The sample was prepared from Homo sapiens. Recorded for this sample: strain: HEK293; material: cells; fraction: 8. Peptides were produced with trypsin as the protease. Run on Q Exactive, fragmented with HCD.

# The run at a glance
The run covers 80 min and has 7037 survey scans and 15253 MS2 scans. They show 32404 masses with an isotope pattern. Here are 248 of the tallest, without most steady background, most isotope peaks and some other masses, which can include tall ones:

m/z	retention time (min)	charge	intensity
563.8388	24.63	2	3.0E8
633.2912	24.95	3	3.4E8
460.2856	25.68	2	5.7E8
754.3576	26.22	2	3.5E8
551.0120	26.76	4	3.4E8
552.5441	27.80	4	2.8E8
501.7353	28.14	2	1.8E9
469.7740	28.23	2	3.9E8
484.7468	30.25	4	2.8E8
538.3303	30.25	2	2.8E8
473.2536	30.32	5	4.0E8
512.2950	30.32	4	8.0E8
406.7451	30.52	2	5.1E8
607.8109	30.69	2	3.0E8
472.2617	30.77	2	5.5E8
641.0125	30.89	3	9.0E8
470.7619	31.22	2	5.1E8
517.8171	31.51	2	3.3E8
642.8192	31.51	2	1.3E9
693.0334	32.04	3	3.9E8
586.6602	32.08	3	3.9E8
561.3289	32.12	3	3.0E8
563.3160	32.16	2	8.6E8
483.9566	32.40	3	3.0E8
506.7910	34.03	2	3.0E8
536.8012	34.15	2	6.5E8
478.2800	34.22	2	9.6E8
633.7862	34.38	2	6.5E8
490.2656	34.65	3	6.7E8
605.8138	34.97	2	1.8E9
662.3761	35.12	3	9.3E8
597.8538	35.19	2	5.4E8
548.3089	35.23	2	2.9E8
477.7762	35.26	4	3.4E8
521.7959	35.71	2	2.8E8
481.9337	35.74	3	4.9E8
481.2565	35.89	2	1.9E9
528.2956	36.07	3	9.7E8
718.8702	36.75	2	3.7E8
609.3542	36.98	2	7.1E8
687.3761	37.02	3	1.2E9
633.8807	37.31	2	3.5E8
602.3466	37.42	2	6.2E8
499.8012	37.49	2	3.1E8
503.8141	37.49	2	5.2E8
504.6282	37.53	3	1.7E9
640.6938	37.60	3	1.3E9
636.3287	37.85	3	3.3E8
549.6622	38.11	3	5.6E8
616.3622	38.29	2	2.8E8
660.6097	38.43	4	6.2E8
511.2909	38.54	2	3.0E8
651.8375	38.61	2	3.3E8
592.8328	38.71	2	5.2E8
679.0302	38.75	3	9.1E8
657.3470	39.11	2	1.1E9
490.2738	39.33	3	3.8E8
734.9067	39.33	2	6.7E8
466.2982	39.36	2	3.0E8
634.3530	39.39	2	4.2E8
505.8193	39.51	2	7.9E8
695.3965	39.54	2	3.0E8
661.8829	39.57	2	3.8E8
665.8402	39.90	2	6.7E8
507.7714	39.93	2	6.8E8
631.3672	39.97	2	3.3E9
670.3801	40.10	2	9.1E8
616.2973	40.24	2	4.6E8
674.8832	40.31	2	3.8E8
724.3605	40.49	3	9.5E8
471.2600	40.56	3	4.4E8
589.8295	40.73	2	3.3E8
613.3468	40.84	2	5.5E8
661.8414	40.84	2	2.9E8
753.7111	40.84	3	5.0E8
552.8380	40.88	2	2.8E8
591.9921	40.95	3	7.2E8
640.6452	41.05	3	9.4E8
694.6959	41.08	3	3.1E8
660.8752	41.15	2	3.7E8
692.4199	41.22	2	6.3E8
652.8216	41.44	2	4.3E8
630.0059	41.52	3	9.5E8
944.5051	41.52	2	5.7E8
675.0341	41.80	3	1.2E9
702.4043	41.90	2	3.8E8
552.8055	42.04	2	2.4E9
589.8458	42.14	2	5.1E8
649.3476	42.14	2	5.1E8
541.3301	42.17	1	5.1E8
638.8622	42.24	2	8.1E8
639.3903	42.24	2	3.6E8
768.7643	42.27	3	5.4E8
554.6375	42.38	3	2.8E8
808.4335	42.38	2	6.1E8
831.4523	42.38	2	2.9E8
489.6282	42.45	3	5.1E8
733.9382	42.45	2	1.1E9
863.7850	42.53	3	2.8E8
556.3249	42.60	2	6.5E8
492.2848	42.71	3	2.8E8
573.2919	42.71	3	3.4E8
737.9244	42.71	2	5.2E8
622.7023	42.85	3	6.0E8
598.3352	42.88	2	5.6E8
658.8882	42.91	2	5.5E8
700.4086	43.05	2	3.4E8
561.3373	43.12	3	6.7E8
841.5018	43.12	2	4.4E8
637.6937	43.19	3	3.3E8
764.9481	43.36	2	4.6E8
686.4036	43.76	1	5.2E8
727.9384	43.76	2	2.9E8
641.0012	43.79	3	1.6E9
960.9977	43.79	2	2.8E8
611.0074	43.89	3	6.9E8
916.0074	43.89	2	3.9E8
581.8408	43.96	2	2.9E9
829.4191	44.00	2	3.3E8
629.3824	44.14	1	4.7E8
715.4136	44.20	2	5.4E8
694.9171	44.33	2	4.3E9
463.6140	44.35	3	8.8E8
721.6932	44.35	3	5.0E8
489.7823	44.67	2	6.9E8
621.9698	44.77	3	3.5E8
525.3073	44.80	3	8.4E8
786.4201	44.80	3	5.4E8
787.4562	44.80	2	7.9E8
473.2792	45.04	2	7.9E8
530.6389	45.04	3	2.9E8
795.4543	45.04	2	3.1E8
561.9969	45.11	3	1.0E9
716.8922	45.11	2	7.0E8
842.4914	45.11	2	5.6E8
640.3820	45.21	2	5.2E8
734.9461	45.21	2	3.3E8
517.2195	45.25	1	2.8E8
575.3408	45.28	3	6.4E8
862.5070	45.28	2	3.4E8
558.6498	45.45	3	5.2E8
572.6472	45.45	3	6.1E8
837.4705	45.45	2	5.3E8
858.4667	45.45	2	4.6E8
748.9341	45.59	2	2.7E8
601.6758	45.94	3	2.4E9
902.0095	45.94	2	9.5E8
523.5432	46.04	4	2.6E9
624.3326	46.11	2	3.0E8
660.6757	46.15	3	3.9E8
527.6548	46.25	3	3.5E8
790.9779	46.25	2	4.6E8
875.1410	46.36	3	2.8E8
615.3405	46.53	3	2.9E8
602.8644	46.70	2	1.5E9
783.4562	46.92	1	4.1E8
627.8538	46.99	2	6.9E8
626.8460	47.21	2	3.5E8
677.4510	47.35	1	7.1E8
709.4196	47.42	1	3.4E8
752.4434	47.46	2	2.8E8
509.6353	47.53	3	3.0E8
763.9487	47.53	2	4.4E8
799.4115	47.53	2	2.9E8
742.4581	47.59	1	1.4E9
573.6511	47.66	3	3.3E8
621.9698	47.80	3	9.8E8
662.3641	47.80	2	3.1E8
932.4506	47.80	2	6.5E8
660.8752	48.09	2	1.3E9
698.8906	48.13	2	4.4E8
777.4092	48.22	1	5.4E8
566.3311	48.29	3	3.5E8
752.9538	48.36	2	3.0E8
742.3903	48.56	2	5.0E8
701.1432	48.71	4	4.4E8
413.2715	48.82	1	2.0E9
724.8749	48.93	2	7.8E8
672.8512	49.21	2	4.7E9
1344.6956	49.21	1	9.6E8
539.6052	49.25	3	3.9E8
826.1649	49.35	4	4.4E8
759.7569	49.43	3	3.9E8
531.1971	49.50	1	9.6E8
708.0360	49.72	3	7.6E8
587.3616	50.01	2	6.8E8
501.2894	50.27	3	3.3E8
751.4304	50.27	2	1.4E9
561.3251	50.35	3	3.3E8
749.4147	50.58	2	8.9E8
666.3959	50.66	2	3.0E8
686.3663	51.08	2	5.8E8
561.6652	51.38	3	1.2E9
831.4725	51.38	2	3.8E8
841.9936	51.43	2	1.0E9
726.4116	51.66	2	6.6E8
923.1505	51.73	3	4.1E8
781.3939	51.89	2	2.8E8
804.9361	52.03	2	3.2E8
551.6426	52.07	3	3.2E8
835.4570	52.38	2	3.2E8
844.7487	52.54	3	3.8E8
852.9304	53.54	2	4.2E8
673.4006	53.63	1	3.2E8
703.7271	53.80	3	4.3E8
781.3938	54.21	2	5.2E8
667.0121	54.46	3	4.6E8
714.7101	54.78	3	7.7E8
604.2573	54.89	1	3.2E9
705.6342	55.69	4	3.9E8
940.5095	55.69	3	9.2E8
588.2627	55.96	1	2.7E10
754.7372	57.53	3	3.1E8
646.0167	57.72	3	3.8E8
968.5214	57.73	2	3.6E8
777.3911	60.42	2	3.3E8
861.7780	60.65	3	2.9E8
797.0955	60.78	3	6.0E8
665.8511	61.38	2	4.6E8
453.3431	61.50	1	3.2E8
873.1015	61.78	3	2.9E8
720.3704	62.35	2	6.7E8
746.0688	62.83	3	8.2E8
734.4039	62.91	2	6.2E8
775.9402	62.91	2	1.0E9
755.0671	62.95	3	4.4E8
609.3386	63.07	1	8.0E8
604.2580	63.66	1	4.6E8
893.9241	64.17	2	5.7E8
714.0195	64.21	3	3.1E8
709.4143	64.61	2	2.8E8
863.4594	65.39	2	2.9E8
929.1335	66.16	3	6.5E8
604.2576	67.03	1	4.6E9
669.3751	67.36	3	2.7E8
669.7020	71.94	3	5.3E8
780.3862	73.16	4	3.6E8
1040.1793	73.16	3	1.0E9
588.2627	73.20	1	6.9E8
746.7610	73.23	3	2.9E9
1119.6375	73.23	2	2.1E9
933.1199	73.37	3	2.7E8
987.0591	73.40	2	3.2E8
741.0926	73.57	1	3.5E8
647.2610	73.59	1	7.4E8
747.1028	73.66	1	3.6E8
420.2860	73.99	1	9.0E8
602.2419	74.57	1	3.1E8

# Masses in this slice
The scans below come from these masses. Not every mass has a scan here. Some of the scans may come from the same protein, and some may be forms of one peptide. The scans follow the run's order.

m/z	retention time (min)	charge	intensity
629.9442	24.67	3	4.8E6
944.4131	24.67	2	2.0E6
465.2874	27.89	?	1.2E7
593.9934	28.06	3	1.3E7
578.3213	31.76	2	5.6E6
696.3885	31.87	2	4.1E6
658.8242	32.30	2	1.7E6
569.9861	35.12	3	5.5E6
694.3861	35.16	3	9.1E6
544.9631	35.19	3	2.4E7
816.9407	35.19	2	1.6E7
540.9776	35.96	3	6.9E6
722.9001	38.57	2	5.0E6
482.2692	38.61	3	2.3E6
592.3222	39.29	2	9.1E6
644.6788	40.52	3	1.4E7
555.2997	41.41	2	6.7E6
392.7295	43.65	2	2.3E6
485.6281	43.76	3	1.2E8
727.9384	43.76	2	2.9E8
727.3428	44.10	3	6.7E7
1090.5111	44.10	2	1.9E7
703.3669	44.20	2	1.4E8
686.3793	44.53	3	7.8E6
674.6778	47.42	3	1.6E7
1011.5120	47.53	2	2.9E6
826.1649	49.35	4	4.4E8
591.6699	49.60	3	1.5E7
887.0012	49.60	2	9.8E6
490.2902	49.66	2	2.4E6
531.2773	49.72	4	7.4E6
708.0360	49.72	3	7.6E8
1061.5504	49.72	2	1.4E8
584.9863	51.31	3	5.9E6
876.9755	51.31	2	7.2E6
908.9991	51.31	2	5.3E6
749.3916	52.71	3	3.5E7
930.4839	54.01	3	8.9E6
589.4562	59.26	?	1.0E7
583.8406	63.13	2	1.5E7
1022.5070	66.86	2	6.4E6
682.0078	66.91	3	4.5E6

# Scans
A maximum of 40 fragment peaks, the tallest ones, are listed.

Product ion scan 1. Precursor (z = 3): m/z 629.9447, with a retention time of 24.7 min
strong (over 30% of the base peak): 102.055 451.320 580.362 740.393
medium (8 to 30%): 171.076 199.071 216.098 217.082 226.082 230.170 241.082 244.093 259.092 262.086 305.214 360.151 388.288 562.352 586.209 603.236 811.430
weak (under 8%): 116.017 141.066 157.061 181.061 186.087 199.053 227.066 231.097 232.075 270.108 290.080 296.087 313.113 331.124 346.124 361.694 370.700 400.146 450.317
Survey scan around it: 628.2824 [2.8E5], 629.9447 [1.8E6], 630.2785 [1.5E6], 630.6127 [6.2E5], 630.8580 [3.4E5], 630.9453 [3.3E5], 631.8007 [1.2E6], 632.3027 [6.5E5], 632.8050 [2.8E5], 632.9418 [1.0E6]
Rank 1: NESSNASEEEAC(+57.02)EK(+304.21)
Assignment confidence: 99%
Protein: Ran-binding protein 3 (RANBP3, Q9H6Z4)
Identified fragments: E immonium (102.055); int(NA) (186.087); int(ES-H2O) (199.071); a2 (216.098); int(ES) (217.082); b2-H2O (226.082); b2-NH3 (227.066); int(EE-CO) (231.097); int(AC(+57.02)) (232.075); int(EE-H2O) (241.082); b2 (244.093); int(EE) (259.092); int(C(+57.02)E-CO) (262.086); int(C(+57.02)E) (290.080); whole tag (305.214); b3-H2O (313.113); b3 (331.124); int(SEE) (346.124); int(SSNA) (360.151); y3-H2O++ (361.694); y3++ (370.700); b4-H2O (400.146); y1 (451.320); y2-H2O (562.352); y2 (580.362); b6-NH3 (586.209); b6 (603.236); y3 (740.393); y4 (811.430)

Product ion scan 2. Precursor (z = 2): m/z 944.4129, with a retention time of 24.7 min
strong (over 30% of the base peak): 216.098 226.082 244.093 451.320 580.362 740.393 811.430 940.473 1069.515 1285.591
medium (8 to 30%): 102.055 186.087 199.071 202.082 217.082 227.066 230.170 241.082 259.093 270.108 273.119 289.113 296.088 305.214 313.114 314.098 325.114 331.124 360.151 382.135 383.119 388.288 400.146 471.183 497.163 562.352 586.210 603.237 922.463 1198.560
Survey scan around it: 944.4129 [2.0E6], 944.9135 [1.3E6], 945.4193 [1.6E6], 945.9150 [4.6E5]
The same neutral mass as scan 1, at another charge and at about the same time. The peaks in common include that scan's b2, b3, b6, y1, y2, y3 and y4.
Rank 1: NESSNASEEEAC(+57.02)EK(+304.21)
Assignment confidence: 99%
Protein: Ran-binding protein 3 (RANBP3, Q9H6Z4)
Identified fragments: E immonium (102.055); int(NA) (186.087); int(ES-H2O) (199.071); int(SN) (202.082); a2 (216.098); int(ES) (217.082); b2-H2O (226.082); b2-NH3 (227.066); int(EE-H2O) (241.082); b2 (244.093); int(EE) (259.093); int(SNA) (273.119); int(SSN) (289.113); whole tag (305.214); b3-H2O (313.114); b3-NH3 (314.098); b3 (331.124); int(SSNA) (360.151); b4-H2O (400.146); y1 (451.320); y2-H2O (562.352); y2 (580.362); b6-NH3 (586.210); b6 (603.237); y3 (740.393); y4 (811.430); y5-H2O (922.463); y5 (940.473); y6 (1069.515); y7 (1198.560); y8 (1285.591)

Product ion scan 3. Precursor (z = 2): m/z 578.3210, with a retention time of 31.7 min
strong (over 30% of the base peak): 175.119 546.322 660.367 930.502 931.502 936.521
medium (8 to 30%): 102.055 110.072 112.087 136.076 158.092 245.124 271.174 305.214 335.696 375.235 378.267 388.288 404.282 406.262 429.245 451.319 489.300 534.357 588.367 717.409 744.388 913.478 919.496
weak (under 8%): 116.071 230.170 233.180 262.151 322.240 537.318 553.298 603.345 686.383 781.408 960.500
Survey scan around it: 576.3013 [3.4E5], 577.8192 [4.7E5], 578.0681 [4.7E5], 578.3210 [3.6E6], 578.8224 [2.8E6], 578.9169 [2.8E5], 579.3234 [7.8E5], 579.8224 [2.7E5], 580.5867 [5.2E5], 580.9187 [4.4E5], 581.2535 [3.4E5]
Rank 1: (+304.21)-TM(+15.99)VEISR
Assignment confidence: 98%
Protein: Tetratricopeptide repeat protein 38 (TTC38, Q5R3I4)
Identified fragments: E immonium (102.055); R-NH3 immonium (112.087); y1-NH3 (158.092); y1 (175.119); y2-NH3 (245.124); y2 (262.151); whole tag (305.214); y3 (375.235); a1 (378.267); b1 (406.262); b2-CH4SO (489.300); precursor-CH4SO++ (546.322); b2 (553.298); b3-CH4SO (588.367); y5 (603.345); y6-CH4SO (686.383); b4-CH4SO (717.409); b4 (781.408)

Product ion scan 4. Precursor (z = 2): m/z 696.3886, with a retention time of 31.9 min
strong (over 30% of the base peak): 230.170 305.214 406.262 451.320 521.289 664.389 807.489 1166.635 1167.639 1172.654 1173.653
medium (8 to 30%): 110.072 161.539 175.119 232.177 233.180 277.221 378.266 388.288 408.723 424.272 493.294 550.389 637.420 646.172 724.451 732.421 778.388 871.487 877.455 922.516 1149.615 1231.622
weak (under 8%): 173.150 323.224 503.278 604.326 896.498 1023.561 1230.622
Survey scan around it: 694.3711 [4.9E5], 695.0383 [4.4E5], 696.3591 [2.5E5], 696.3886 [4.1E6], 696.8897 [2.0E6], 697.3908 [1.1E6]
Rank 1: (+304.21)-TN(+0.98)M(+15.99)SSVK(+304.21)
Assignment confidence: 99%
Protein: Mediator of DNA damage checkpoint protein 1 (MDC1, Q14676)
Identified fragments: whole tag (305.214); a1 (378.266); b1 (406.262); y1 (451.320); a2 (493.294); b2-H2O (503.278); b2 (521.289); y2 (550.389); b3-CH4SO (604.326); y3 (637.420); precursor-CH4SO++ (664.389); y4 (724.451); b5-CH4SO (778.388); y5-CH4SO (807.489); y5 (871.487); b6-CH4SO (877.455); y6-CH4SO (922.516)

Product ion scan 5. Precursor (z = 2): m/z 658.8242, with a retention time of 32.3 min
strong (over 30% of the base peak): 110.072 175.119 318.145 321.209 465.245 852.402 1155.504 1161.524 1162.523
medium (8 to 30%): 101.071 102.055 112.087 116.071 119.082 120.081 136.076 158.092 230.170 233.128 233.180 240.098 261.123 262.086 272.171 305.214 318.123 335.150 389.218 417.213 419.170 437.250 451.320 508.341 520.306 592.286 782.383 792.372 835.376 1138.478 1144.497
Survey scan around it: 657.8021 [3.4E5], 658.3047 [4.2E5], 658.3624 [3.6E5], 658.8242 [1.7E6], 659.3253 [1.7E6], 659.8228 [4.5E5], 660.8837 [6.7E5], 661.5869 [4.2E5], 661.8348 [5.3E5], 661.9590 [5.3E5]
Rank 1: (+304.21)-C(+57.02)PYGVTC(+57.02)R
Assignment confidence: 99%
Protein: tRNA-dihydrouridine(47) synthase [NAD(P)(+)]-like (DUS3L, Q96G46)
Identified fragments: R-NH3 immonium (112.087); Y immonium (136.076); y1-NH3 (158.092); y1 (175.119); whole tag (305.214); y2-NH3 (318.123); int(PYG) (318.145); y2 (335.150); int(PYGV) (417.213); y3-NH3 (419.170); a1 (437.250); b1 (465.245); y5 (592.286); b4 (782.383); y7-NH3 (835.376); y7 (852.402)

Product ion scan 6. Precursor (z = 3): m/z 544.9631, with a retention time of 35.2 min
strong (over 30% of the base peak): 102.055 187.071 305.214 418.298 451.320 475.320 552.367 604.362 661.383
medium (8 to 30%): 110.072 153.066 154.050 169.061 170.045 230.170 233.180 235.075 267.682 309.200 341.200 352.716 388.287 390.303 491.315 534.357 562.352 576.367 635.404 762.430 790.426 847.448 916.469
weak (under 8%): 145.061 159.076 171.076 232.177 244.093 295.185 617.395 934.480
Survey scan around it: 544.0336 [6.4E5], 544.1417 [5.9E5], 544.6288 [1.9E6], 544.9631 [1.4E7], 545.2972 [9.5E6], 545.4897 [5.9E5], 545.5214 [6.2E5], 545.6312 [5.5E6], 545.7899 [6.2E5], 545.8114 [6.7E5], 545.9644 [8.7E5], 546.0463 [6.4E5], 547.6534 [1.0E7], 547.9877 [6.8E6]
Rank 1: (+304.21)-LGEGEGSM(+15.99)TK(+304.21)
Assignment confidence: 99%
Protein: Sorting nexin-5 (SNX5, Q9Y5X3) (or a close relative)
Identified fragments: E immonium (102.055); int(GS) (145.061); int(GE-CO) (159.076); int(GE-H2O) (169.061); int(GE) (187.071); int(SM(+15.99)) (235.075); int(GEG) (244.093); y2-H2O++ (267.682); whole tag (305.214); y3-H2O++ (341.200); a1 (390.303); b1 (418.298); y1 (451.320); b2 (475.320); y2-H2O (534.357); y2 (552.367); a3 (576.367); b3 (604.362); y3-CH4SO (635.404); b4 (661.383); a5 (762.430); b5 (790.426); b6 (847.448); b7-H2O (916.469); b7 (934.480)

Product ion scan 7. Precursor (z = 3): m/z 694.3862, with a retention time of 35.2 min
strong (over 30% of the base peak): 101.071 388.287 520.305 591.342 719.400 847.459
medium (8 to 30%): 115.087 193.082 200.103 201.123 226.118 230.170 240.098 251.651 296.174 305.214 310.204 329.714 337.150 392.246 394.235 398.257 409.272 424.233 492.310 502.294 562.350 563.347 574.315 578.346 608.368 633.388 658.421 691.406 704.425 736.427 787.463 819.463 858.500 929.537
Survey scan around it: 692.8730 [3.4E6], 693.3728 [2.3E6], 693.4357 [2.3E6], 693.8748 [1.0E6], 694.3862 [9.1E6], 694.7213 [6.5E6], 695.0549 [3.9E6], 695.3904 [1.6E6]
Rank 1: (+304.21)-SQAQQPQK(+304.21)EAALSS
Assignment confidence: 90%
Protein: Protein LSM12 (LSM12, Q3MHD2)
Identified fragments: Q immonium (101.071); y2 (193.082); int(QA) (200.103); int(LS) (201.123); int(QP) (226.118); whole tag (305.214); b1 (392.246); a2 (492.310); b2-H2O (502.294); b2 (520.305); int(K(+304.21)E) (562.350); a3 (563.347); b3-NH3 (574.315); b3 (591.342); int(K(+304.21)EA) (633.388); int(PQK(+304.21)) (658.421); a4 (691.406); int(K(+304.21)EAA) (704.425); b4 (719.400); int(PQK(+304.21)E) (787.463); a5 (819.463); b5 (847.459); int(PQK(+304.21)EA) (858.500); int(PQK(+304.21)EAA) (929.537)

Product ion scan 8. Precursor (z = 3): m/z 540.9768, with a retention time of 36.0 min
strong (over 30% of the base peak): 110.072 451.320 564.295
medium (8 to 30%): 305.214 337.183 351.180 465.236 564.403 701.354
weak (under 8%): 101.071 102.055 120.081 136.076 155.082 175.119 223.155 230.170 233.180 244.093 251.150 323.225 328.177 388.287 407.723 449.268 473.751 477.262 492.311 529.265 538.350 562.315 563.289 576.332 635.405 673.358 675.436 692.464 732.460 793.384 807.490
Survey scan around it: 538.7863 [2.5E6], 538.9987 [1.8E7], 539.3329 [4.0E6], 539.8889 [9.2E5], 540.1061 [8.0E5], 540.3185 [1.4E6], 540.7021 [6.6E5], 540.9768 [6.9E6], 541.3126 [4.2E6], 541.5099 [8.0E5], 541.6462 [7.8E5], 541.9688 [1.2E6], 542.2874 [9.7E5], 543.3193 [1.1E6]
Rank 1: (+304.21)-GSDHLDQLK(+304.21)
Assignment confidence: 99%
Protein: Mitogen-activated protein kinase 12 (MAPK12, P53778)
Identified fragments: Q immonium (101.071); H immonium (110.072); int(HL-CO) (223.155); int(DQ) (244.093); int(HL) (251.150); whole tag (305.214); b4++ (351.180); b5++ (407.723); b2 (449.268); y1 (451.320); b6++ (465.236); b7++ (529.265); b3 (564.295); y2 (564.403); a4 (673.358); y3-NH3 (675.436); y3 (692.464); b4 (701.354); y4 (807.490)

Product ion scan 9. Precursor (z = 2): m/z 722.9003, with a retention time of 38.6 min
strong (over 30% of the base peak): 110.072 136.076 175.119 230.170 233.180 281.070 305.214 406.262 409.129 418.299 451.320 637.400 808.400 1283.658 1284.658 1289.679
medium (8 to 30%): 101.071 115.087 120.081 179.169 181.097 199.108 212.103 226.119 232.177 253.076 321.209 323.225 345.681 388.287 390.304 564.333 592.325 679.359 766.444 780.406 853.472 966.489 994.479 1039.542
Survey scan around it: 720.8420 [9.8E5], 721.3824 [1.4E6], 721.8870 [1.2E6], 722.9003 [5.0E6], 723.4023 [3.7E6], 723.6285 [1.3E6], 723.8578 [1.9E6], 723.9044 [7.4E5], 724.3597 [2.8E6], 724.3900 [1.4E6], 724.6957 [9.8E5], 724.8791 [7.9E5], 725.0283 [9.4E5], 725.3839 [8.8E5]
Rank 1: (+304.21)-TGESEWK(+304.21)
Assignment confidence: 98%
Protein: Complement component 1 Q subcomponent-binding protein, mitochondrial (C1QBP, Q07021)
Identified fragments: whole tag (305.214); b1 (406.262); y1 (451.320); a3 (564.333); b3 (592.325); y2 (637.400); b4 (679.359); y3 (766.444); a5 (780.406); b5 (808.400); y4 (853.472); a6 (966.489); b6 (994.479); y6 (1039.542)

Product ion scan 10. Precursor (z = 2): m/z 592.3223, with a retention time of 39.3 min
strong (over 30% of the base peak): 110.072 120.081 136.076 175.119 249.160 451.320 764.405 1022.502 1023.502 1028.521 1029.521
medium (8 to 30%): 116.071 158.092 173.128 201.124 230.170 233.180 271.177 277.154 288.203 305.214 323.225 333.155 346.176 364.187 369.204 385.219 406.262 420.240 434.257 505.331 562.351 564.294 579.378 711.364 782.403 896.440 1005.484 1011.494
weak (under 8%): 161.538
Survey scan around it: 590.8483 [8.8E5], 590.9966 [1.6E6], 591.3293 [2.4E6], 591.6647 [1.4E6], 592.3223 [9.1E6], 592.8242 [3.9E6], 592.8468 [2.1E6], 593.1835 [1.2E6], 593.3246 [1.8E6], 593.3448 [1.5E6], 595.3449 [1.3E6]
Rank 1: (+304.21)-N(+0.98)GSFANLR
Assignment confidence: 99%
Protein: Spermine synthase (SMS, P52788)
Identified fragments: F immonium (120.081); y1-NH3 (158.092); y1 (175.119); y2-NH3 (271.177); y2 (288.203); whole tag (305.214); int(FAN) (333.155); y3-NH3 (385.219); b1 (420.240); b3 (564.294); b4 (711.364); y7 (764.405); b5 (782.403); b6 (896.440)

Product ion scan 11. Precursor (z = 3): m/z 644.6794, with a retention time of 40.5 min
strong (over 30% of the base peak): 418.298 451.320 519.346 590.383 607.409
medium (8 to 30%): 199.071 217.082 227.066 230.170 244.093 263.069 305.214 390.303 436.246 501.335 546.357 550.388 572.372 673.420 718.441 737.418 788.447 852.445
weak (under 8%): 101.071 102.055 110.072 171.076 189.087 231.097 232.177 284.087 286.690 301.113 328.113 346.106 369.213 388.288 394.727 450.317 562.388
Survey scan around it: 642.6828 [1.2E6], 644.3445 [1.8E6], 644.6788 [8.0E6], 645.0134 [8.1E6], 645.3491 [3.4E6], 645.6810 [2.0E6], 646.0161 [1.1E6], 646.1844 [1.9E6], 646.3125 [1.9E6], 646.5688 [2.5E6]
Rank 1: (+304.21)-ITAM(+15.99)DTEDQGVK(+304.21)
Assignment confidence: 99%
Protein: Ran-binding protein 3 (RANBP3, Q9H6Z4)
Identified fragments: Q immonium (101.071); E immonium (102.055); int(DT-CO) (189.087); int(DT-H2O) (199.071); int(DT) (217.082); int(TE) (231.097); int(DQ) (244.093); int(M(+15.99)D) (263.069); int(DQG) (301.113); whole tag (305.214); a1 (390.303); b1 (418.298); y1 (451.320); b2-H2O (501.335); b2 (519.346); y2 (550.388); a3 (562.388); b3-H2O (572.372); b3 (590.383); y3 (607.409); b4-CH4SO (673.420); y4-NH3 (718.441); b4 (737.418); b5-CH4SO (788.447); b5 (852.445)

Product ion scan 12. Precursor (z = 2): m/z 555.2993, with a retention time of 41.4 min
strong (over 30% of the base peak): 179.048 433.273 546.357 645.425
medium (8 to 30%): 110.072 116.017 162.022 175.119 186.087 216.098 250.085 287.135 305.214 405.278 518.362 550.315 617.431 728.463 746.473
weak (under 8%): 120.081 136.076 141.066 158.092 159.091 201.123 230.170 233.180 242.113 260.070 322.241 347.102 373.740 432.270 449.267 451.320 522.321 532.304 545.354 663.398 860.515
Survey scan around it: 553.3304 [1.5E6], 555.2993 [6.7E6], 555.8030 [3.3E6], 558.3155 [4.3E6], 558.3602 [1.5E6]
Rank 1: (+304.21)-QLVTNAC(+57.02)
Assignment confidence: 99%
Protein: Protein arginine N-methyltransferase 1 (PRMT1, Q99873)
Identified fragments: int(NA-CO) (158.092); y1 (179.048); int(NA) (186.087); int(VT) (201.123); int(TN) (216.098); y2 (250.085); int(TNA) (287.135); whole tag (305.214); y3-NH3 (347.102); a1 (405.278); b1 (433.273); a2 (518.362); b2 (546.357); a3 (617.431); b3 (645.425); b4-H2O (728.463); b4 (746.473); b5 (860.515)

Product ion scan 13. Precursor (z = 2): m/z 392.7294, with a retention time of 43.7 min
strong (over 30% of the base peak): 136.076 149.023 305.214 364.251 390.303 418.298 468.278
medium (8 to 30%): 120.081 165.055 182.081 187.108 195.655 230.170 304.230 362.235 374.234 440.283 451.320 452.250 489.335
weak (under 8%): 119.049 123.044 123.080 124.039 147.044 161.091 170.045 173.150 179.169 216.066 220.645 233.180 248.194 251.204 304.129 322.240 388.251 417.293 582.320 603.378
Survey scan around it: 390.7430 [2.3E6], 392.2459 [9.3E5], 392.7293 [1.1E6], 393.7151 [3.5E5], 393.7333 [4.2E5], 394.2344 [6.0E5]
Rank 1: unassigned

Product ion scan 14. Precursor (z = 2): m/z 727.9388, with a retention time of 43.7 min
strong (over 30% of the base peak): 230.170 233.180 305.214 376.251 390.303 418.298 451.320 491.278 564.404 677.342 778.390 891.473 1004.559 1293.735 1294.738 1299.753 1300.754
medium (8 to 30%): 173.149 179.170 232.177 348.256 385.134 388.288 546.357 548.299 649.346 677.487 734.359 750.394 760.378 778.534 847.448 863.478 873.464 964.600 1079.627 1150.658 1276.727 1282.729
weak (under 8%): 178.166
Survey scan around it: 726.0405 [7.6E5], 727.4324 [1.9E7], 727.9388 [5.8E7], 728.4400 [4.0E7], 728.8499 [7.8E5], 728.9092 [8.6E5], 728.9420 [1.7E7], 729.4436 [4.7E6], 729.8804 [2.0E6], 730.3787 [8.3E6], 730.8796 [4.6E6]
Rank 1: (+304.21)-ADGETILK(+304.21)
Assignment confidence: 99%
Protein: Spermine synthase (SMS, P52788)
Identified fragments: whole tag (305.214); a1 (348.256); b1 (376.251); y1 (451.320); b2 (491.278); b3 (548.299); y2 (564.404); a4 (649.346); b4 (677.342); y3 (677.487); a5 (750.394); b5-H2O (760.378); b5 (778.390); y4 (778.534); a6 (863.478); b6-H2O (873.464); b6 (891.473); y6 (964.600); b7 (1004.559); y7 (1079.627)

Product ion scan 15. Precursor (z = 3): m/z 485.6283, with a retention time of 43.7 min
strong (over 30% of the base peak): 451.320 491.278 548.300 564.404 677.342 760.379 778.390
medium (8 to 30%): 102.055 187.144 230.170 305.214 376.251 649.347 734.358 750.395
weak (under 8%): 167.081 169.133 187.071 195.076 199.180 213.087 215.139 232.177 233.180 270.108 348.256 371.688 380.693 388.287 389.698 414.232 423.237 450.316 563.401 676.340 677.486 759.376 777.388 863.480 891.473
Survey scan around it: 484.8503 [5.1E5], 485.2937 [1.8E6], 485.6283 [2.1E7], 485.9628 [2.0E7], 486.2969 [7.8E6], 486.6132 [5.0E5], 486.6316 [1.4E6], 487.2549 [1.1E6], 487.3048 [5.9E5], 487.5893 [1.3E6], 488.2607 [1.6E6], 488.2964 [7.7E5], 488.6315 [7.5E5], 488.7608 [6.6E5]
Same neutral mass as scan 14, at another charge and at about the same time. Shared peaks include scan 14's b2, b3, b4, b5, b6, y1, y2 and y3.
Rank 1: (+304.21)-ADGETILK(+304.21)
Assignment confidence: 99%
Protein: Spermine synthase (SMS, P52788)
Identified fragments: E immonium (102.055); int(GE) (187.071); int(TI-CO) (187.144); int(TI) (215.139); whole tag (305.214); a1 (348.256); b1 (376.251); y1 (451.320); b2 (491.278); b3 (548.300); y2 (564.404); a4 (649.347); b4 (677.342); y3 (677.486); a5 (750.395); b5-H2O (760.379); b5 (778.390); a6 (863.480); b6 (891.473)

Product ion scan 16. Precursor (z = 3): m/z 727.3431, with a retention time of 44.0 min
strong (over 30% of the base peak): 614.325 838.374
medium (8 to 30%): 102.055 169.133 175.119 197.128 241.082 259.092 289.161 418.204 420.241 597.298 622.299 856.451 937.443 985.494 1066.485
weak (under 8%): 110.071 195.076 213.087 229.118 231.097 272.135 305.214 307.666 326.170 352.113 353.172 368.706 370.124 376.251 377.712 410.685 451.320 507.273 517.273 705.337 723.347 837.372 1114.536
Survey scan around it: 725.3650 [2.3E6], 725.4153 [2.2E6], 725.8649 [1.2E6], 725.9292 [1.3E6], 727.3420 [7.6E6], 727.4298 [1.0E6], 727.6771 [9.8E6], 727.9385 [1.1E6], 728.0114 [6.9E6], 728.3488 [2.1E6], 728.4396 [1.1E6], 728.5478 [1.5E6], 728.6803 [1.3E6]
Rank 1: (+304.21)-DSDTDVEEEELPVENR
Assignment confidence: 99%
Protein: Mediator of DNA damage checkpoint protein 1 (MDC1, Q14676)
Identified fragments: E immonium (102.055); int(PV-CO) (169.133); y1 (175.119); int(PV) (197.128); int(VE) (229.118); int(EE-CO) (231.097); int(EE-H2O) (241.082); int(EE) (259.092); y2-NH3 (272.135); y2 (289.161); whole tag (305.214); y5++ (307.666); int(PVE) (326.170); y3 (418.204); b1 (420.241); b2 (507.273); y4 (517.273); y5-NH3 (597.298); y5 (614.325); b3 (622.299); b4-H2O (705.337); b4 (723.347); y14++ (837.372); b5 (838.374); y7 (856.451); b6 (937.443); y8 (985.494); b7 (1066.485); y9 (1114.536)

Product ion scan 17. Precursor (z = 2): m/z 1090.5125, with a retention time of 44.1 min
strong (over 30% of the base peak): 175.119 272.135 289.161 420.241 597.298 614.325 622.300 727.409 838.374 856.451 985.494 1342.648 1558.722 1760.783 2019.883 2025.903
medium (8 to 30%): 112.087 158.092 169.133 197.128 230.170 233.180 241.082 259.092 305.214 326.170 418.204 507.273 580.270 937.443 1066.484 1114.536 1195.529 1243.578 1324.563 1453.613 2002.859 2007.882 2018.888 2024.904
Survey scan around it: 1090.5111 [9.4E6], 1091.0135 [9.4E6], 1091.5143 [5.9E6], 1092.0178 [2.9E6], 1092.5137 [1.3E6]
Same neutral mass as scan 16, in a different charge state and at about the same time. Shared peaks include scan 16's b7, y1, y2, y3, y5, y7, y8 and y9.
Rank 1: (+304.21)-DSDTDVEEEELPVENR
Assignment confidence: 99%
Protein: Mediator of DNA damage checkpoint protein 1 (MDC1, Q14676)
Identified fragments: R-NH3 immonium (112.087); y1-NH3 (158.092); int(PV-CO) (169.133); y1 (175.119); int(PV) (197.128); int(EE-H2O) (241.082); int(EE) (259.092); y2-NH3 (272.135); y2 (289.161); whole tag (305.214); int(PVE) (326.170); y3 (418.204); b1 (420.241); b2 (507.273); y5-NH3 (597.298); y5 (614.325); b3 (622.300); y6 (727.409); b5 (838.374); y7 (856.451); b6 (937.443); y8 (985.494); b7 (1066.484); y9 (1114.536); b8 (1195.529); y10 (1243.578); b9 (1324.563); y11 (1342.648); b10 (1453.613); y13 (1558.722); y15 (1760.783)

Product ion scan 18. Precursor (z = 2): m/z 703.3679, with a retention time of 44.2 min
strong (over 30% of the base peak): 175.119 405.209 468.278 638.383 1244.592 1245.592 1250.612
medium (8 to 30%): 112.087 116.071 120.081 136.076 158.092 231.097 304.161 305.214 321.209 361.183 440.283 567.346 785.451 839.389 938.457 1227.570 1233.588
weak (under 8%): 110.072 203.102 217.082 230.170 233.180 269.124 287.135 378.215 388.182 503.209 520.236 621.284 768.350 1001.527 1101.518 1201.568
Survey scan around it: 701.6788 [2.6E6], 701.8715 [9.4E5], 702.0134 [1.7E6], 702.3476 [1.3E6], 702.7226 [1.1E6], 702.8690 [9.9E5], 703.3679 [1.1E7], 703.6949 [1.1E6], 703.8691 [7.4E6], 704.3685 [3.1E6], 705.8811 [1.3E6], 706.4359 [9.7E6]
Rank 1: no reliable match

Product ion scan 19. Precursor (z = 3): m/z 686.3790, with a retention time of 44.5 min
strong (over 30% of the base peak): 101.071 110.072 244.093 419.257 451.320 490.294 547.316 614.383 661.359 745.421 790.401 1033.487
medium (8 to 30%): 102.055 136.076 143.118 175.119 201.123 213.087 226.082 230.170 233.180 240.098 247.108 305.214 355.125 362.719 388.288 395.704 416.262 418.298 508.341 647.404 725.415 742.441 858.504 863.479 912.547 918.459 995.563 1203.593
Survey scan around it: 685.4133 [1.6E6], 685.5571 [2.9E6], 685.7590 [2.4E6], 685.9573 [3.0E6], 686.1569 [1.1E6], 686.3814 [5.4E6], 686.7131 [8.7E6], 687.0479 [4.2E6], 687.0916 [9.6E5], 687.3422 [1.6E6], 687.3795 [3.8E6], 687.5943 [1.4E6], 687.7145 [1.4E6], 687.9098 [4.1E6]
Rank 1: (+304.21)-LTQSEQAHLSLELQR
Assignment confidence: 99%
Protein: Nuclear receptor-binding factor 2 (NRBF2, Q96F24)
Identified fragments: Q immonium (101.071); E immonium (102.055); H immonium (110.072); y1 (175.119); whole tag (305.214); y3 (416.262); b1 (418.298); b3 (647.404); y6 (745.421); y7 (858.504); b5 (863.479); y8 (995.563)

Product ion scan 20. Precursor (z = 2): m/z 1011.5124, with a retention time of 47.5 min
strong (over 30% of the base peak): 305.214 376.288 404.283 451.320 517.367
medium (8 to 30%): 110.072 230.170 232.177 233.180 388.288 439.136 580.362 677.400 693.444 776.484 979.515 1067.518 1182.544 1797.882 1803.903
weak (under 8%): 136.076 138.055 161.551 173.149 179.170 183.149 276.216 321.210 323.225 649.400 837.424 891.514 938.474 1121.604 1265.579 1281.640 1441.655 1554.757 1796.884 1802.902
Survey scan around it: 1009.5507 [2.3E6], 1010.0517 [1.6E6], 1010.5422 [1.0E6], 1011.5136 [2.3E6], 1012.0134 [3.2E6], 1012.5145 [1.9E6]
Rank 1: (+304.21)-VIC(+57.02)C(+57.02)TEDM(+15.99)LEK(+304.21)
Assignment confidence: 99%
Protein: Methylthioribose-1-phosphate isomerase (MRI1, Q9BV20)
Identified fragments: whole tag (305.214); a1 (376.288); b1 (404.283); y1 (451.320); b2 (517.367); y2 (580.362); a3 (649.400); b3 (677.400); y3 (693.444); y4-CH4SO (776.484); b4 (837.424); y5-CH4SO (891.514); b5 (938.474); precursor-CH4SO++ (979.515); b6 (1067.518); y7-CH4SO (1121.604); b7 (1182.544); b8-CH4SO (1265.579); y9-CH4SO (1441.655)

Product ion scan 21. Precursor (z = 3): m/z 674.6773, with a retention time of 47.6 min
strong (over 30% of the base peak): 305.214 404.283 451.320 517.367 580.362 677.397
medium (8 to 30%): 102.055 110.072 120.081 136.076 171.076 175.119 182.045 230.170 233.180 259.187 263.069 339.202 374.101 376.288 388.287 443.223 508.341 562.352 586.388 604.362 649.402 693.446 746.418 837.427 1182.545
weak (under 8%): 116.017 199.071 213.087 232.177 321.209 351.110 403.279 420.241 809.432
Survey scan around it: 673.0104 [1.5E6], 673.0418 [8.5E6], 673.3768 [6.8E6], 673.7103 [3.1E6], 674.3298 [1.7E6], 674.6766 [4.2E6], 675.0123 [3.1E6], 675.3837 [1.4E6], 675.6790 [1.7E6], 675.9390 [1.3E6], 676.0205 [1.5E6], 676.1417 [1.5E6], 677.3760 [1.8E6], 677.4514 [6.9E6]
Same neutral mass as scan 20, at another charge and at about the same time. Recurring here: scan 20's b1, b2, b3, b4, b7, y1, y2 and y3.
Rank 1: (+304.21)-VIC(+57.02)C(+57.02)TEDM(+15.99)LEK(+304.21)
Assignment confidence: 99%
Protein: Methylthioribose-1-phosphate isomerase (MRI1, Q9BV20)
Identified fragments: E immonium (102.055); int(DM(+15.99)) (263.069); whole tag (305.214); a1 (376.288); b1 (404.283); y1 (451.320); b2 (517.367); y2-H2O (562.352); y2 (580.362); a3 (649.402); b3 (677.397); y3 (693.446); a4 (809.432); b4 (837.427); b7 (1182.545)

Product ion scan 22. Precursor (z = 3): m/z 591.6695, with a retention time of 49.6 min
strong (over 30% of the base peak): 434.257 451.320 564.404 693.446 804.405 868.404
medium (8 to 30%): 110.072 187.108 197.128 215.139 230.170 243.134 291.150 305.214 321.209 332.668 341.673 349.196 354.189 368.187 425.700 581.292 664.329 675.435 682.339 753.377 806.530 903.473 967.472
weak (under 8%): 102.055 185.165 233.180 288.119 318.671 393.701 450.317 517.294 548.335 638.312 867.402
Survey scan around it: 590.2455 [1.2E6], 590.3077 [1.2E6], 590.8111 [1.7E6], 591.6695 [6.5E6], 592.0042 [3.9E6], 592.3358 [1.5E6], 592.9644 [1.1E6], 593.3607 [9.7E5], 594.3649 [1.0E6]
Rank 1: (+304.21)-EM(+15.99)TADVIELK(+304.21)
Assignment confidence: 99%
Protein: Isoleucine--tRNA ligase, mitochondrial (IARS2, Q9NSE4)
Identified fragments: E immonium (102.055); int(IE-CO) (215.139); int(IE) (243.134); int(TAD) (288.119); whole tag (305.214); b1 (434.257); y1 (451.320); b2-CH4SO (517.294); y2 (564.404); b2 (581.292); b3-H2O (664.329); y3-H2O (675.435); b3 (682.339); y3 (693.446); b4 (753.377); b5-CH4SO (804.405); y4 (806.530); b5 (868.404); b6-CH4SO (903.473); b6 (967.472)

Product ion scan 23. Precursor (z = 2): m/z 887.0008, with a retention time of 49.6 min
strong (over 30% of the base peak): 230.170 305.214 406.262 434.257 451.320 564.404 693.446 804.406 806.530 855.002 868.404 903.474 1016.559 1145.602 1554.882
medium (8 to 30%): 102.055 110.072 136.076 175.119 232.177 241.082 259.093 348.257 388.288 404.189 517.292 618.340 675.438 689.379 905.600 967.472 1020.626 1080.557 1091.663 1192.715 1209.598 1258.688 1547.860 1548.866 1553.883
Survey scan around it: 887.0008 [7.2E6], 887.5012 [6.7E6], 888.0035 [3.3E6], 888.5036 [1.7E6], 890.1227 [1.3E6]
Same neutral mass as scan 22, in a different charge state and at about the same time. The peaks in common include scan 22's b1, b5, b6, y1, y2, y3 and y4.
Rank 1: (+304.21)-EM(+15.99)TADVIELK(+304.21)
Assignment confidence: 99%
Protein: Isoleucine--tRNA ligase, mitochondrial (IARS2, Q9NSE4)
Identified fragments: E immonium (102.055); whole tag (305.214); a1 (406.262); b1 (434.257); y1 (451.320); b2-CH4SO (517.292); y2 (564.404); b3-CH4SO (618.340); y3-H2O (675.438); b4-CH4SO (689.379); y3 (693.446); b5-CH4SO (804.406); y4 (806.530); precursor-CH4SO++ (855.002); b5 (868.404); b6-CH4SO (903.474); y5 (905.600); b6 (967.472); b7-CH4SO (1016.559); y6 (1020.626); b7 (1080.557); y7 (1091.663); b8-CH4SO (1145.602); y8 (1192.715); b8 (1209.598); b9-CH4SO (1258.688)

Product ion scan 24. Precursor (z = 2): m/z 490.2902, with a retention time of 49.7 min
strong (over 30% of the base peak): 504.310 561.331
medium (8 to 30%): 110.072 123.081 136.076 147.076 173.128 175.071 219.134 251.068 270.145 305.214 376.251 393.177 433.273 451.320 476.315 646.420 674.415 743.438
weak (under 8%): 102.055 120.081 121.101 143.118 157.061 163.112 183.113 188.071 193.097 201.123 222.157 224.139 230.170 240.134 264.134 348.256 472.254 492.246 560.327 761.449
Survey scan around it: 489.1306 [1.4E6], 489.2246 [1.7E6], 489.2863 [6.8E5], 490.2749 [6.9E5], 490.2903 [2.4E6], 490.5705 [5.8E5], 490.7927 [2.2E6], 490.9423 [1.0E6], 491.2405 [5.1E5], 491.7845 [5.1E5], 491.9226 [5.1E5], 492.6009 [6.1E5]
Rank 1: (+304.21)-AGAGLSSL
Assignment confidence: 99%
Protein: Putative hydrolase DDAH2 (DDAH2, O95865)
Identified fragments: int(SS-CO) (147.076); int(SS-H2O) (157.061); int(SS) (175.071); y2-H2O (201.123); y2 (219.134); whole tag (305.214); a1 (348.256); b1 (376.251); b2 (433.273); a3 (476.315); b3 (504.310); b4 (561.331); a5 (646.420); b5 (674.415); b6-H2O (743.438); b6 (761.449)

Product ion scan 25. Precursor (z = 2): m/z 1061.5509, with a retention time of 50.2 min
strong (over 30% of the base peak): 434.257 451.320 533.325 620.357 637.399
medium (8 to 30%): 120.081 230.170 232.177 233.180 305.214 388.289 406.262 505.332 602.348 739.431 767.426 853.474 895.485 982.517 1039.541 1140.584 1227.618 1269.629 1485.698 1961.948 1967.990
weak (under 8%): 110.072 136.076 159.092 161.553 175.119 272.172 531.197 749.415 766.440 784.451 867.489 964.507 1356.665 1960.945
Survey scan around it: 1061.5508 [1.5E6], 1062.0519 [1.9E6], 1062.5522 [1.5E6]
Compared with scan 9, this peptide measures about 677.30 Da heavier. Shared peaks include scan 9's y1, y2, y3, y4 and y6. Moved by the same mass: scan 9's b3 to 1269.629 (b9 here), b4 to 1356.665 (b10 here), b5 to 1485.698 (b11 here).
Rank 1: (+304.21)-EVSFQSTGESEWK(+304.21)
Assignment confidence: 99%
Protein: Complement component 1 Q subcomponent-binding protein, mitochondrial (C1QBP, Q07021)
Identified fragments: F immonium (120.081); W immonium (159.092); whole tag (305.214); a1 (406.262); b1 (434.257); y1 (451.320); a2 (505.332); b2 (533.325); b3-H2O (602.348); b3 (620.357); y2 (637.399); a4 (739.431); b4-H2O (749.415); y3 (766.440); b4 (767.426); y4 (853.474); a5 (867.489); b5 (895.485); b6-H2O (964.507); b6 (982.517); y6 (1039.541); b8 (1140.584); y8 (1227.618); b9 (1269.629); b10 (1356.665); b11 (1485.698)

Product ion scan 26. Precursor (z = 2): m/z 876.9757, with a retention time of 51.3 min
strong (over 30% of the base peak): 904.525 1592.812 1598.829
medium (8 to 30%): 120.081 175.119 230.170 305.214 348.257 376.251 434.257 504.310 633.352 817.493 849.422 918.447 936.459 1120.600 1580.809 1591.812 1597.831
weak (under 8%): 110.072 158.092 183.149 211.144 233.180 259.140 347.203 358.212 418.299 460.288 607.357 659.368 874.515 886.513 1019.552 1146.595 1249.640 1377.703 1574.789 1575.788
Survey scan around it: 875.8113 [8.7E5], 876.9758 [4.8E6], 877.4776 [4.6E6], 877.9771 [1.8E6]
Rank 1: (+304.21)-AQETDSPLFLATR
Assignment confidence: 99%
Protein: Exportin-4 (XPO4, Q9C0E2)
Identified fragments: F immonium (120.081); y1-NH3 (158.092); y1 (175.119); int(PL-CO) (183.149); int(PL) (211.144); y2-NH3 (259.140); whole tag (305.214); y3 (347.203); a1 (348.257); int(PLF) (358.212); b1 (376.251); y4 (460.288); b2 (504.310); y5 (607.357); b3 (633.352); y7 (817.493); b5 (849.422); y8-H2O (886.513); y8 (904.525); b6-H2O (918.447); b6 (936.459); y9 (1019.552); y10 (1120.600); b8 (1146.595); y11 (1249.640); y12 (1377.703)

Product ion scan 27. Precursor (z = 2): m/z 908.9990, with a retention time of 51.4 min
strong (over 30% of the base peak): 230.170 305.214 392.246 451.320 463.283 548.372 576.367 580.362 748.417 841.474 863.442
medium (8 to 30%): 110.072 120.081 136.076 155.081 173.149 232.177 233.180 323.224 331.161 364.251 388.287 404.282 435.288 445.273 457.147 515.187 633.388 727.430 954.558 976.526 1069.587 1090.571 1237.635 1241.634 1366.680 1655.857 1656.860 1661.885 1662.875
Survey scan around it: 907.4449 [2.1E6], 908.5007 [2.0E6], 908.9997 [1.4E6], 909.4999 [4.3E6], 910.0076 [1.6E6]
Rank 1: (+304.21)-SALGDDINFEK(+304.21)
Assignment confidence: 99%
Protein: Serum response factor-binding protein 1 (SRFBP1, Q8NEF9)
Identified fragments: F immonium (120.081); whole tag (305.214); a1 (364.251); b1 (392.246); a2 (435.288); b2-H2O (445.273); y1 (451.320); b2 (463.283); a3 (548.372); b3 (576.367); y2 (580.362); b4 (633.388); y3 (727.430); b5 (748.417); y4 (841.474); b6 (863.442); y5 (954.558); b7 (976.526); y6 (1069.587); b8 (1090.571); b9 (1237.635); y8 (1241.634); b10 (1366.680)

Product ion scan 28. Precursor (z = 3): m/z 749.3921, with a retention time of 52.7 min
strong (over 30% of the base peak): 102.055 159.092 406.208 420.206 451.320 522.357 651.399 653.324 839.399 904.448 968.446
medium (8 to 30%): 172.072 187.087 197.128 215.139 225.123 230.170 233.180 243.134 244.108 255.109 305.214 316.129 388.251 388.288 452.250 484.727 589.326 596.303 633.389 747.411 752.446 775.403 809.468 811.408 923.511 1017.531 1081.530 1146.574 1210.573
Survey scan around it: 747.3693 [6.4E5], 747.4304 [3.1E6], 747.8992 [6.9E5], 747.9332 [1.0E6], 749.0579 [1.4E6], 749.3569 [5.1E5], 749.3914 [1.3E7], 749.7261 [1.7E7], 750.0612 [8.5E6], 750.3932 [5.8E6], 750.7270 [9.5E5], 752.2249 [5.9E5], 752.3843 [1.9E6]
Rank 1: (+304.21)-M(+15.99)SGGWELELNGTEAK(+304.21)
Assignment confidence: 99%
Protein: Complement component 1 Q subcomponent-binding protein, mitochondrial (C1QBP, Q07021)
Identified fragments: E immonium (102.055); W immonium (159.092); int(NG) (172.072); int(EL-CO) (215.139); int(EL-H2O) (225.123); int(EL) (243.134); int(GW) (244.108); whole tag (305.214); int(WE) (316.129); y1 (451.320); b1 (452.250); y2 (522.357); b4-CH4SO (589.326); b3 (596.303); y3-H2O (633.389); y3 (651.399); b4 (653.324); y4 (752.446); b5-CH4SO (775.403); y5 (809.468); a5 (811.408); b5 (839.399); b6-CH4SO (904.448); y6 (923.511); b6 (968.446); b7-CH4SO (1017.531); b7 (1081.530); b8-CH4SO (1146.574); b8 (1210.573)

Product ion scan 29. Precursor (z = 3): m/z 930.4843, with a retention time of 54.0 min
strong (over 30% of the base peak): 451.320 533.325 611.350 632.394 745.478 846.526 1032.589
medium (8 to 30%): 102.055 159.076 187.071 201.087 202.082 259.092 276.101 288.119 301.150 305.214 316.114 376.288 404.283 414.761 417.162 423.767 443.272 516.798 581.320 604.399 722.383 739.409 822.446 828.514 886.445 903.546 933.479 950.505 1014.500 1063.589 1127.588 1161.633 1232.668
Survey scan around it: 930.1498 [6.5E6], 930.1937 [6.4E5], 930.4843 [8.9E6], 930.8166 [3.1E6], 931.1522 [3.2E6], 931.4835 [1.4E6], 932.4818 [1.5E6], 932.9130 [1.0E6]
Rank 1: (+304.21)-VEVITGEEAESNVLQM(+15.99)QC(+57.02)K(+304.21) via the M+1 peak
Assignment confidence: 99%
Protein: Ran-binding protein 3 (RANBP3, Q9H6Z4)
Identified fragments: E immonium (102.055); int(TG) (159.076); int(GE) (187.071); int(EA) (201.087); int(SN) (202.082); int(EE) (259.092); int(QM(+15.99)) (276.101); int(TGE) (288.119); int(SNV) (301.150); whole tag (305.214); int(GEE) (316.114); a1 (376.288); b1 (404.283); int(TGEE) (417.162); y1 (451.320); b2 (533.325); a3 (604.399); y2 (611.350); b3 (632.394); y3-NH3 (722.383); y3 (739.409); b4 (745.478); y4-CH4SO (822.446); b5-H2O (828.514); b5 (846.526); y4 (886.445); b6 (903.546); y5-CH4SO (950.505); y5 (1014.500); b7 (1032.589); y6-CH4SO (1063.589); y6 (1127.588); b8 (1161.633); b9 (1232.668)

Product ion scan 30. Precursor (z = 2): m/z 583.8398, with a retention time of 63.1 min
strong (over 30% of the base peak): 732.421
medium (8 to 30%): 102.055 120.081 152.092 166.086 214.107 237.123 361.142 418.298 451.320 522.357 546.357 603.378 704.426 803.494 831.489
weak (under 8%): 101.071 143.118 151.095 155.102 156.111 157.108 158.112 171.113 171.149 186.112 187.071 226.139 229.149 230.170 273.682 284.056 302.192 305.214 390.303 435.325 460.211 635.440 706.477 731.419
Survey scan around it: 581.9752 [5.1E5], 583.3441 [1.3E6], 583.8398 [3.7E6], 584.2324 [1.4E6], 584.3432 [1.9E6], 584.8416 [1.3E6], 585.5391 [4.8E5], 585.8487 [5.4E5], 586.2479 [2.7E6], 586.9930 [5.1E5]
Rank 1: (+304.21)-LQGEVVAF
Assignment confidence: 99%
Protein: Protein LSM12 (LSM12, Q3MHD2)
Identified fragments: Q immonium (101.071); E immonium (102.055); F immonium (120.081); int(VA-CO) (143.118); y1 (166.086); int(VA) (171.113); int(GE) (187.071); y2 (237.123); whole tag (305.214); a1 (390.303); b1 (418.298); b2 (546.357); b3 (603.378); a4 (704.426); b4 (732.421); a5 (803.494); b5 (831.489)

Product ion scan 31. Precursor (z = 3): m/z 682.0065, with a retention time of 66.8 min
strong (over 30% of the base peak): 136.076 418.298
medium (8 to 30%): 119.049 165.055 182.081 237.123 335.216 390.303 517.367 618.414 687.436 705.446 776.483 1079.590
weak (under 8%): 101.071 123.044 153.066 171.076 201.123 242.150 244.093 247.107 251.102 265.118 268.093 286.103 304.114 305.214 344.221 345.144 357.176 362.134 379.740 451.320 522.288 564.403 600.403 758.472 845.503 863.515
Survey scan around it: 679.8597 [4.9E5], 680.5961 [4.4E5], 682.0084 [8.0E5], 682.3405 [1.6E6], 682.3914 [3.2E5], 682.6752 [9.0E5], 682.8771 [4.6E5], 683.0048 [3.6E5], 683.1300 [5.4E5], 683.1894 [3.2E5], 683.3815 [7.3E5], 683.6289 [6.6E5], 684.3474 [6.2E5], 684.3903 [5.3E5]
Rank 1: (+304.21)-IVTSASTDLQDYTYY
Assignment confidence: 99%
Protein: AP-2 complex subunit alpha-2 (AP2A2, O94973)
Identified fragments: Q immonium (101.071); Y immonium (136.076); y1 (182.081); int(VT) (201.123); int(YT-CO) (237.123); int(LQ) (242.150); int(QD) (244.093); int(YT-H2O) (247.107); int(YT) (265.118); int(STD-H2O) (286.103); int(STD) (304.114); whole tag (305.214); y2 (345.144); int(DLQ) (357.176); a1 (390.303); b1 (418.298); b2 (517.367); b3-H2O (600.403); b3 (618.414); b4-H2O (687.436); b4 (705.446); b5-H2O (758.472); b5 (776.483); b6-H2O (845.503); b6 (863.515); b8 (1079.590)

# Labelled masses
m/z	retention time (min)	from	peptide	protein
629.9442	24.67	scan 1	NESSNASEEEAC(+57.02)EK(+304.21)	RANBP3
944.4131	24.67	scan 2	NESSNASEEEAC(+57.02)EK(+304.21)	RANBP3
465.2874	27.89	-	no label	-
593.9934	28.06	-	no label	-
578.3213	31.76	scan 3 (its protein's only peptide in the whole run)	(+304.21)-TM(+15.99)VEISR	TTC38 (rests on one peptide)
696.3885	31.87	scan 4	(+304.21)-TN(+0.98)M(+15.99)SSVK(+304.21)	MDC1
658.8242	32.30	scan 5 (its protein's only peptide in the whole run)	(+304.21)-C(+57.02)PYGVTC(+57.02)R	DUS3L (rests on one peptide)
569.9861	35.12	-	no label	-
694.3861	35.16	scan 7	(+304.21)-SQAQQPQK(+304.21)EAALSS	LSM12
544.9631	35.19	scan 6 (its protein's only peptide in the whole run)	(+304.21)-LGEGEGSM(+15.99)TK(+304.21)	SNX5 (or a close relative) (rests on one peptide)
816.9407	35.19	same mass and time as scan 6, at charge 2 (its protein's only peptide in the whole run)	(+304.21)-LGEGEGSM(+15.99)TK(+304.21)	SNX5 (or a close relative) (rests on one peptide)
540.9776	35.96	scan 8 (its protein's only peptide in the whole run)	(+304.21)-GSDHLDQLK(+304.21)	MAPK12 (rests on one peptide)
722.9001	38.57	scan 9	(+304.21)-TGESEWK(+304.21)	C1QBP
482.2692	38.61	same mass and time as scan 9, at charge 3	(+304.21)-TGESEWK(+304.21)	C1QBP
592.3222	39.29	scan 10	(+304.21)-N(+0.98)GSFANLR	SMS
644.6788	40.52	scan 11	(+304.21)-ITAM(+15.99)DTEDQGVK(+304.21)	RANBP3
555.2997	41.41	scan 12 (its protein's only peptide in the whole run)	(+304.21)-QLVTNAC(+57.02)	PRMT1 (rests on one peptide)
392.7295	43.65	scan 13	no label	-
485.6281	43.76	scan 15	(+304.21)-ADGETILK(+304.21)	SMS
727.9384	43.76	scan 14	(+304.21)-ADGETILK(+304.21)	SMS
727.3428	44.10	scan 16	(+304.21)-DSDTDVEEEELPVENR	MDC1
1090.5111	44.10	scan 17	(+304.21)-DSDTDVEEEELPVENR	MDC1
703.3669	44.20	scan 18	no label	-
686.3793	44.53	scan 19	(+304.21)-LTQSEQAHLSLELQR	NRBF2
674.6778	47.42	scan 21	(+304.21)-VIC(+57.02)C(+57.02)TEDM(+15.99)LEK(+304.21)	MRI1
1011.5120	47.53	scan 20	(+304.21)-VIC(+57.02)C(+57.02)TEDM(+15.99)LEK(+304.21)	MRI1
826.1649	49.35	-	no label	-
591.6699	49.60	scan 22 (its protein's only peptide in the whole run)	(+304.21)-EM(+15.99)TADVIELK(+304.21)	IARS2 (rests on one peptide)
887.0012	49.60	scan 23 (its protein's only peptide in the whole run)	(+304.21)-EM(+15.99)TADVIELK(+304.21)	IARS2 (rests on one peptide)
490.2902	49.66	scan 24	(+304.21)-AGAGLSSL	DDAH2
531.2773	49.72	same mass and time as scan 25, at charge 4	(+304.21)-EVSFQSTGESEWK(+304.21)	C1QBP
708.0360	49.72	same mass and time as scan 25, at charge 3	(+304.21)-EVSFQSTGESEWK(+304.21)	C1QBP
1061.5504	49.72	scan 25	(+304.21)-EVSFQSTGESEWK(+304.21)	C1QBP
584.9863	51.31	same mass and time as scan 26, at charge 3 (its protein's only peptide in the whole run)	(+304.21)-AQETDSPLFLATR	XPO4 (rests on one peptide)
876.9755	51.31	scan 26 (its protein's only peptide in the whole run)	(+304.21)-AQETDSPLFLATR	XPO4 (rests on one peptide)
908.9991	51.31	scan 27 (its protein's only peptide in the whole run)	(+304.21)-SALGDDINFEK(+304.21)	SRFBP1 (rests on one peptide)
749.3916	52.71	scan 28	(+304.21)-M(+15.99)SGGWELELNGTEAK(+304.21)	C1QBP
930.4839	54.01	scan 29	(+304.21)-VEVITGEEAESNVLQM(+15.99)QC(+57.02)K(+304.21) via the M+1 peak	RANBP3
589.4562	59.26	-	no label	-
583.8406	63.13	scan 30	(+304.21)-LQGEVVAF	LSM12
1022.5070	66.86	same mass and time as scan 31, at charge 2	(+304.21)-IVTSASTDLQDYTYY	AP2A2
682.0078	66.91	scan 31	(+304.21)-IVTSASTDLQDYTYY	AP2A2

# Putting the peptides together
- Scans 1, 2, 11 and 29: 3 peptides of Ran-binding protein 3 (RANBP3, Q9H6Z4). These scans cover residues 238-251, 389-407 and 475-486 of its 567 residues.
- Scans 4, 16 and 17: 2 peptides of Mediator of DNA damage checkpoint protein 1 (MDC1, Q14676). These scans cover residues 452-467 and 1314-1320 of its 2089 residues.
- Scans 7 and 30: 2 peptides of Protein LSM12 (LSM12, Q3MHD2). These scans cover residues 25-32 and 182-195 of its 195 residues.
- Scans 9, 25 and 28: 3 peptides of Complement component 1 Q subcomponent-binding protein, mitochondrial (C1QBP, Q07021). These scans cover residues 105-119 and 208-220 of its 282 residues.
- Scans 10, 14 and 15: 2 peptides of Spermine synthase (SMS, P52788). These scans cover residues 17-24 and 55-62 of its 366 residues.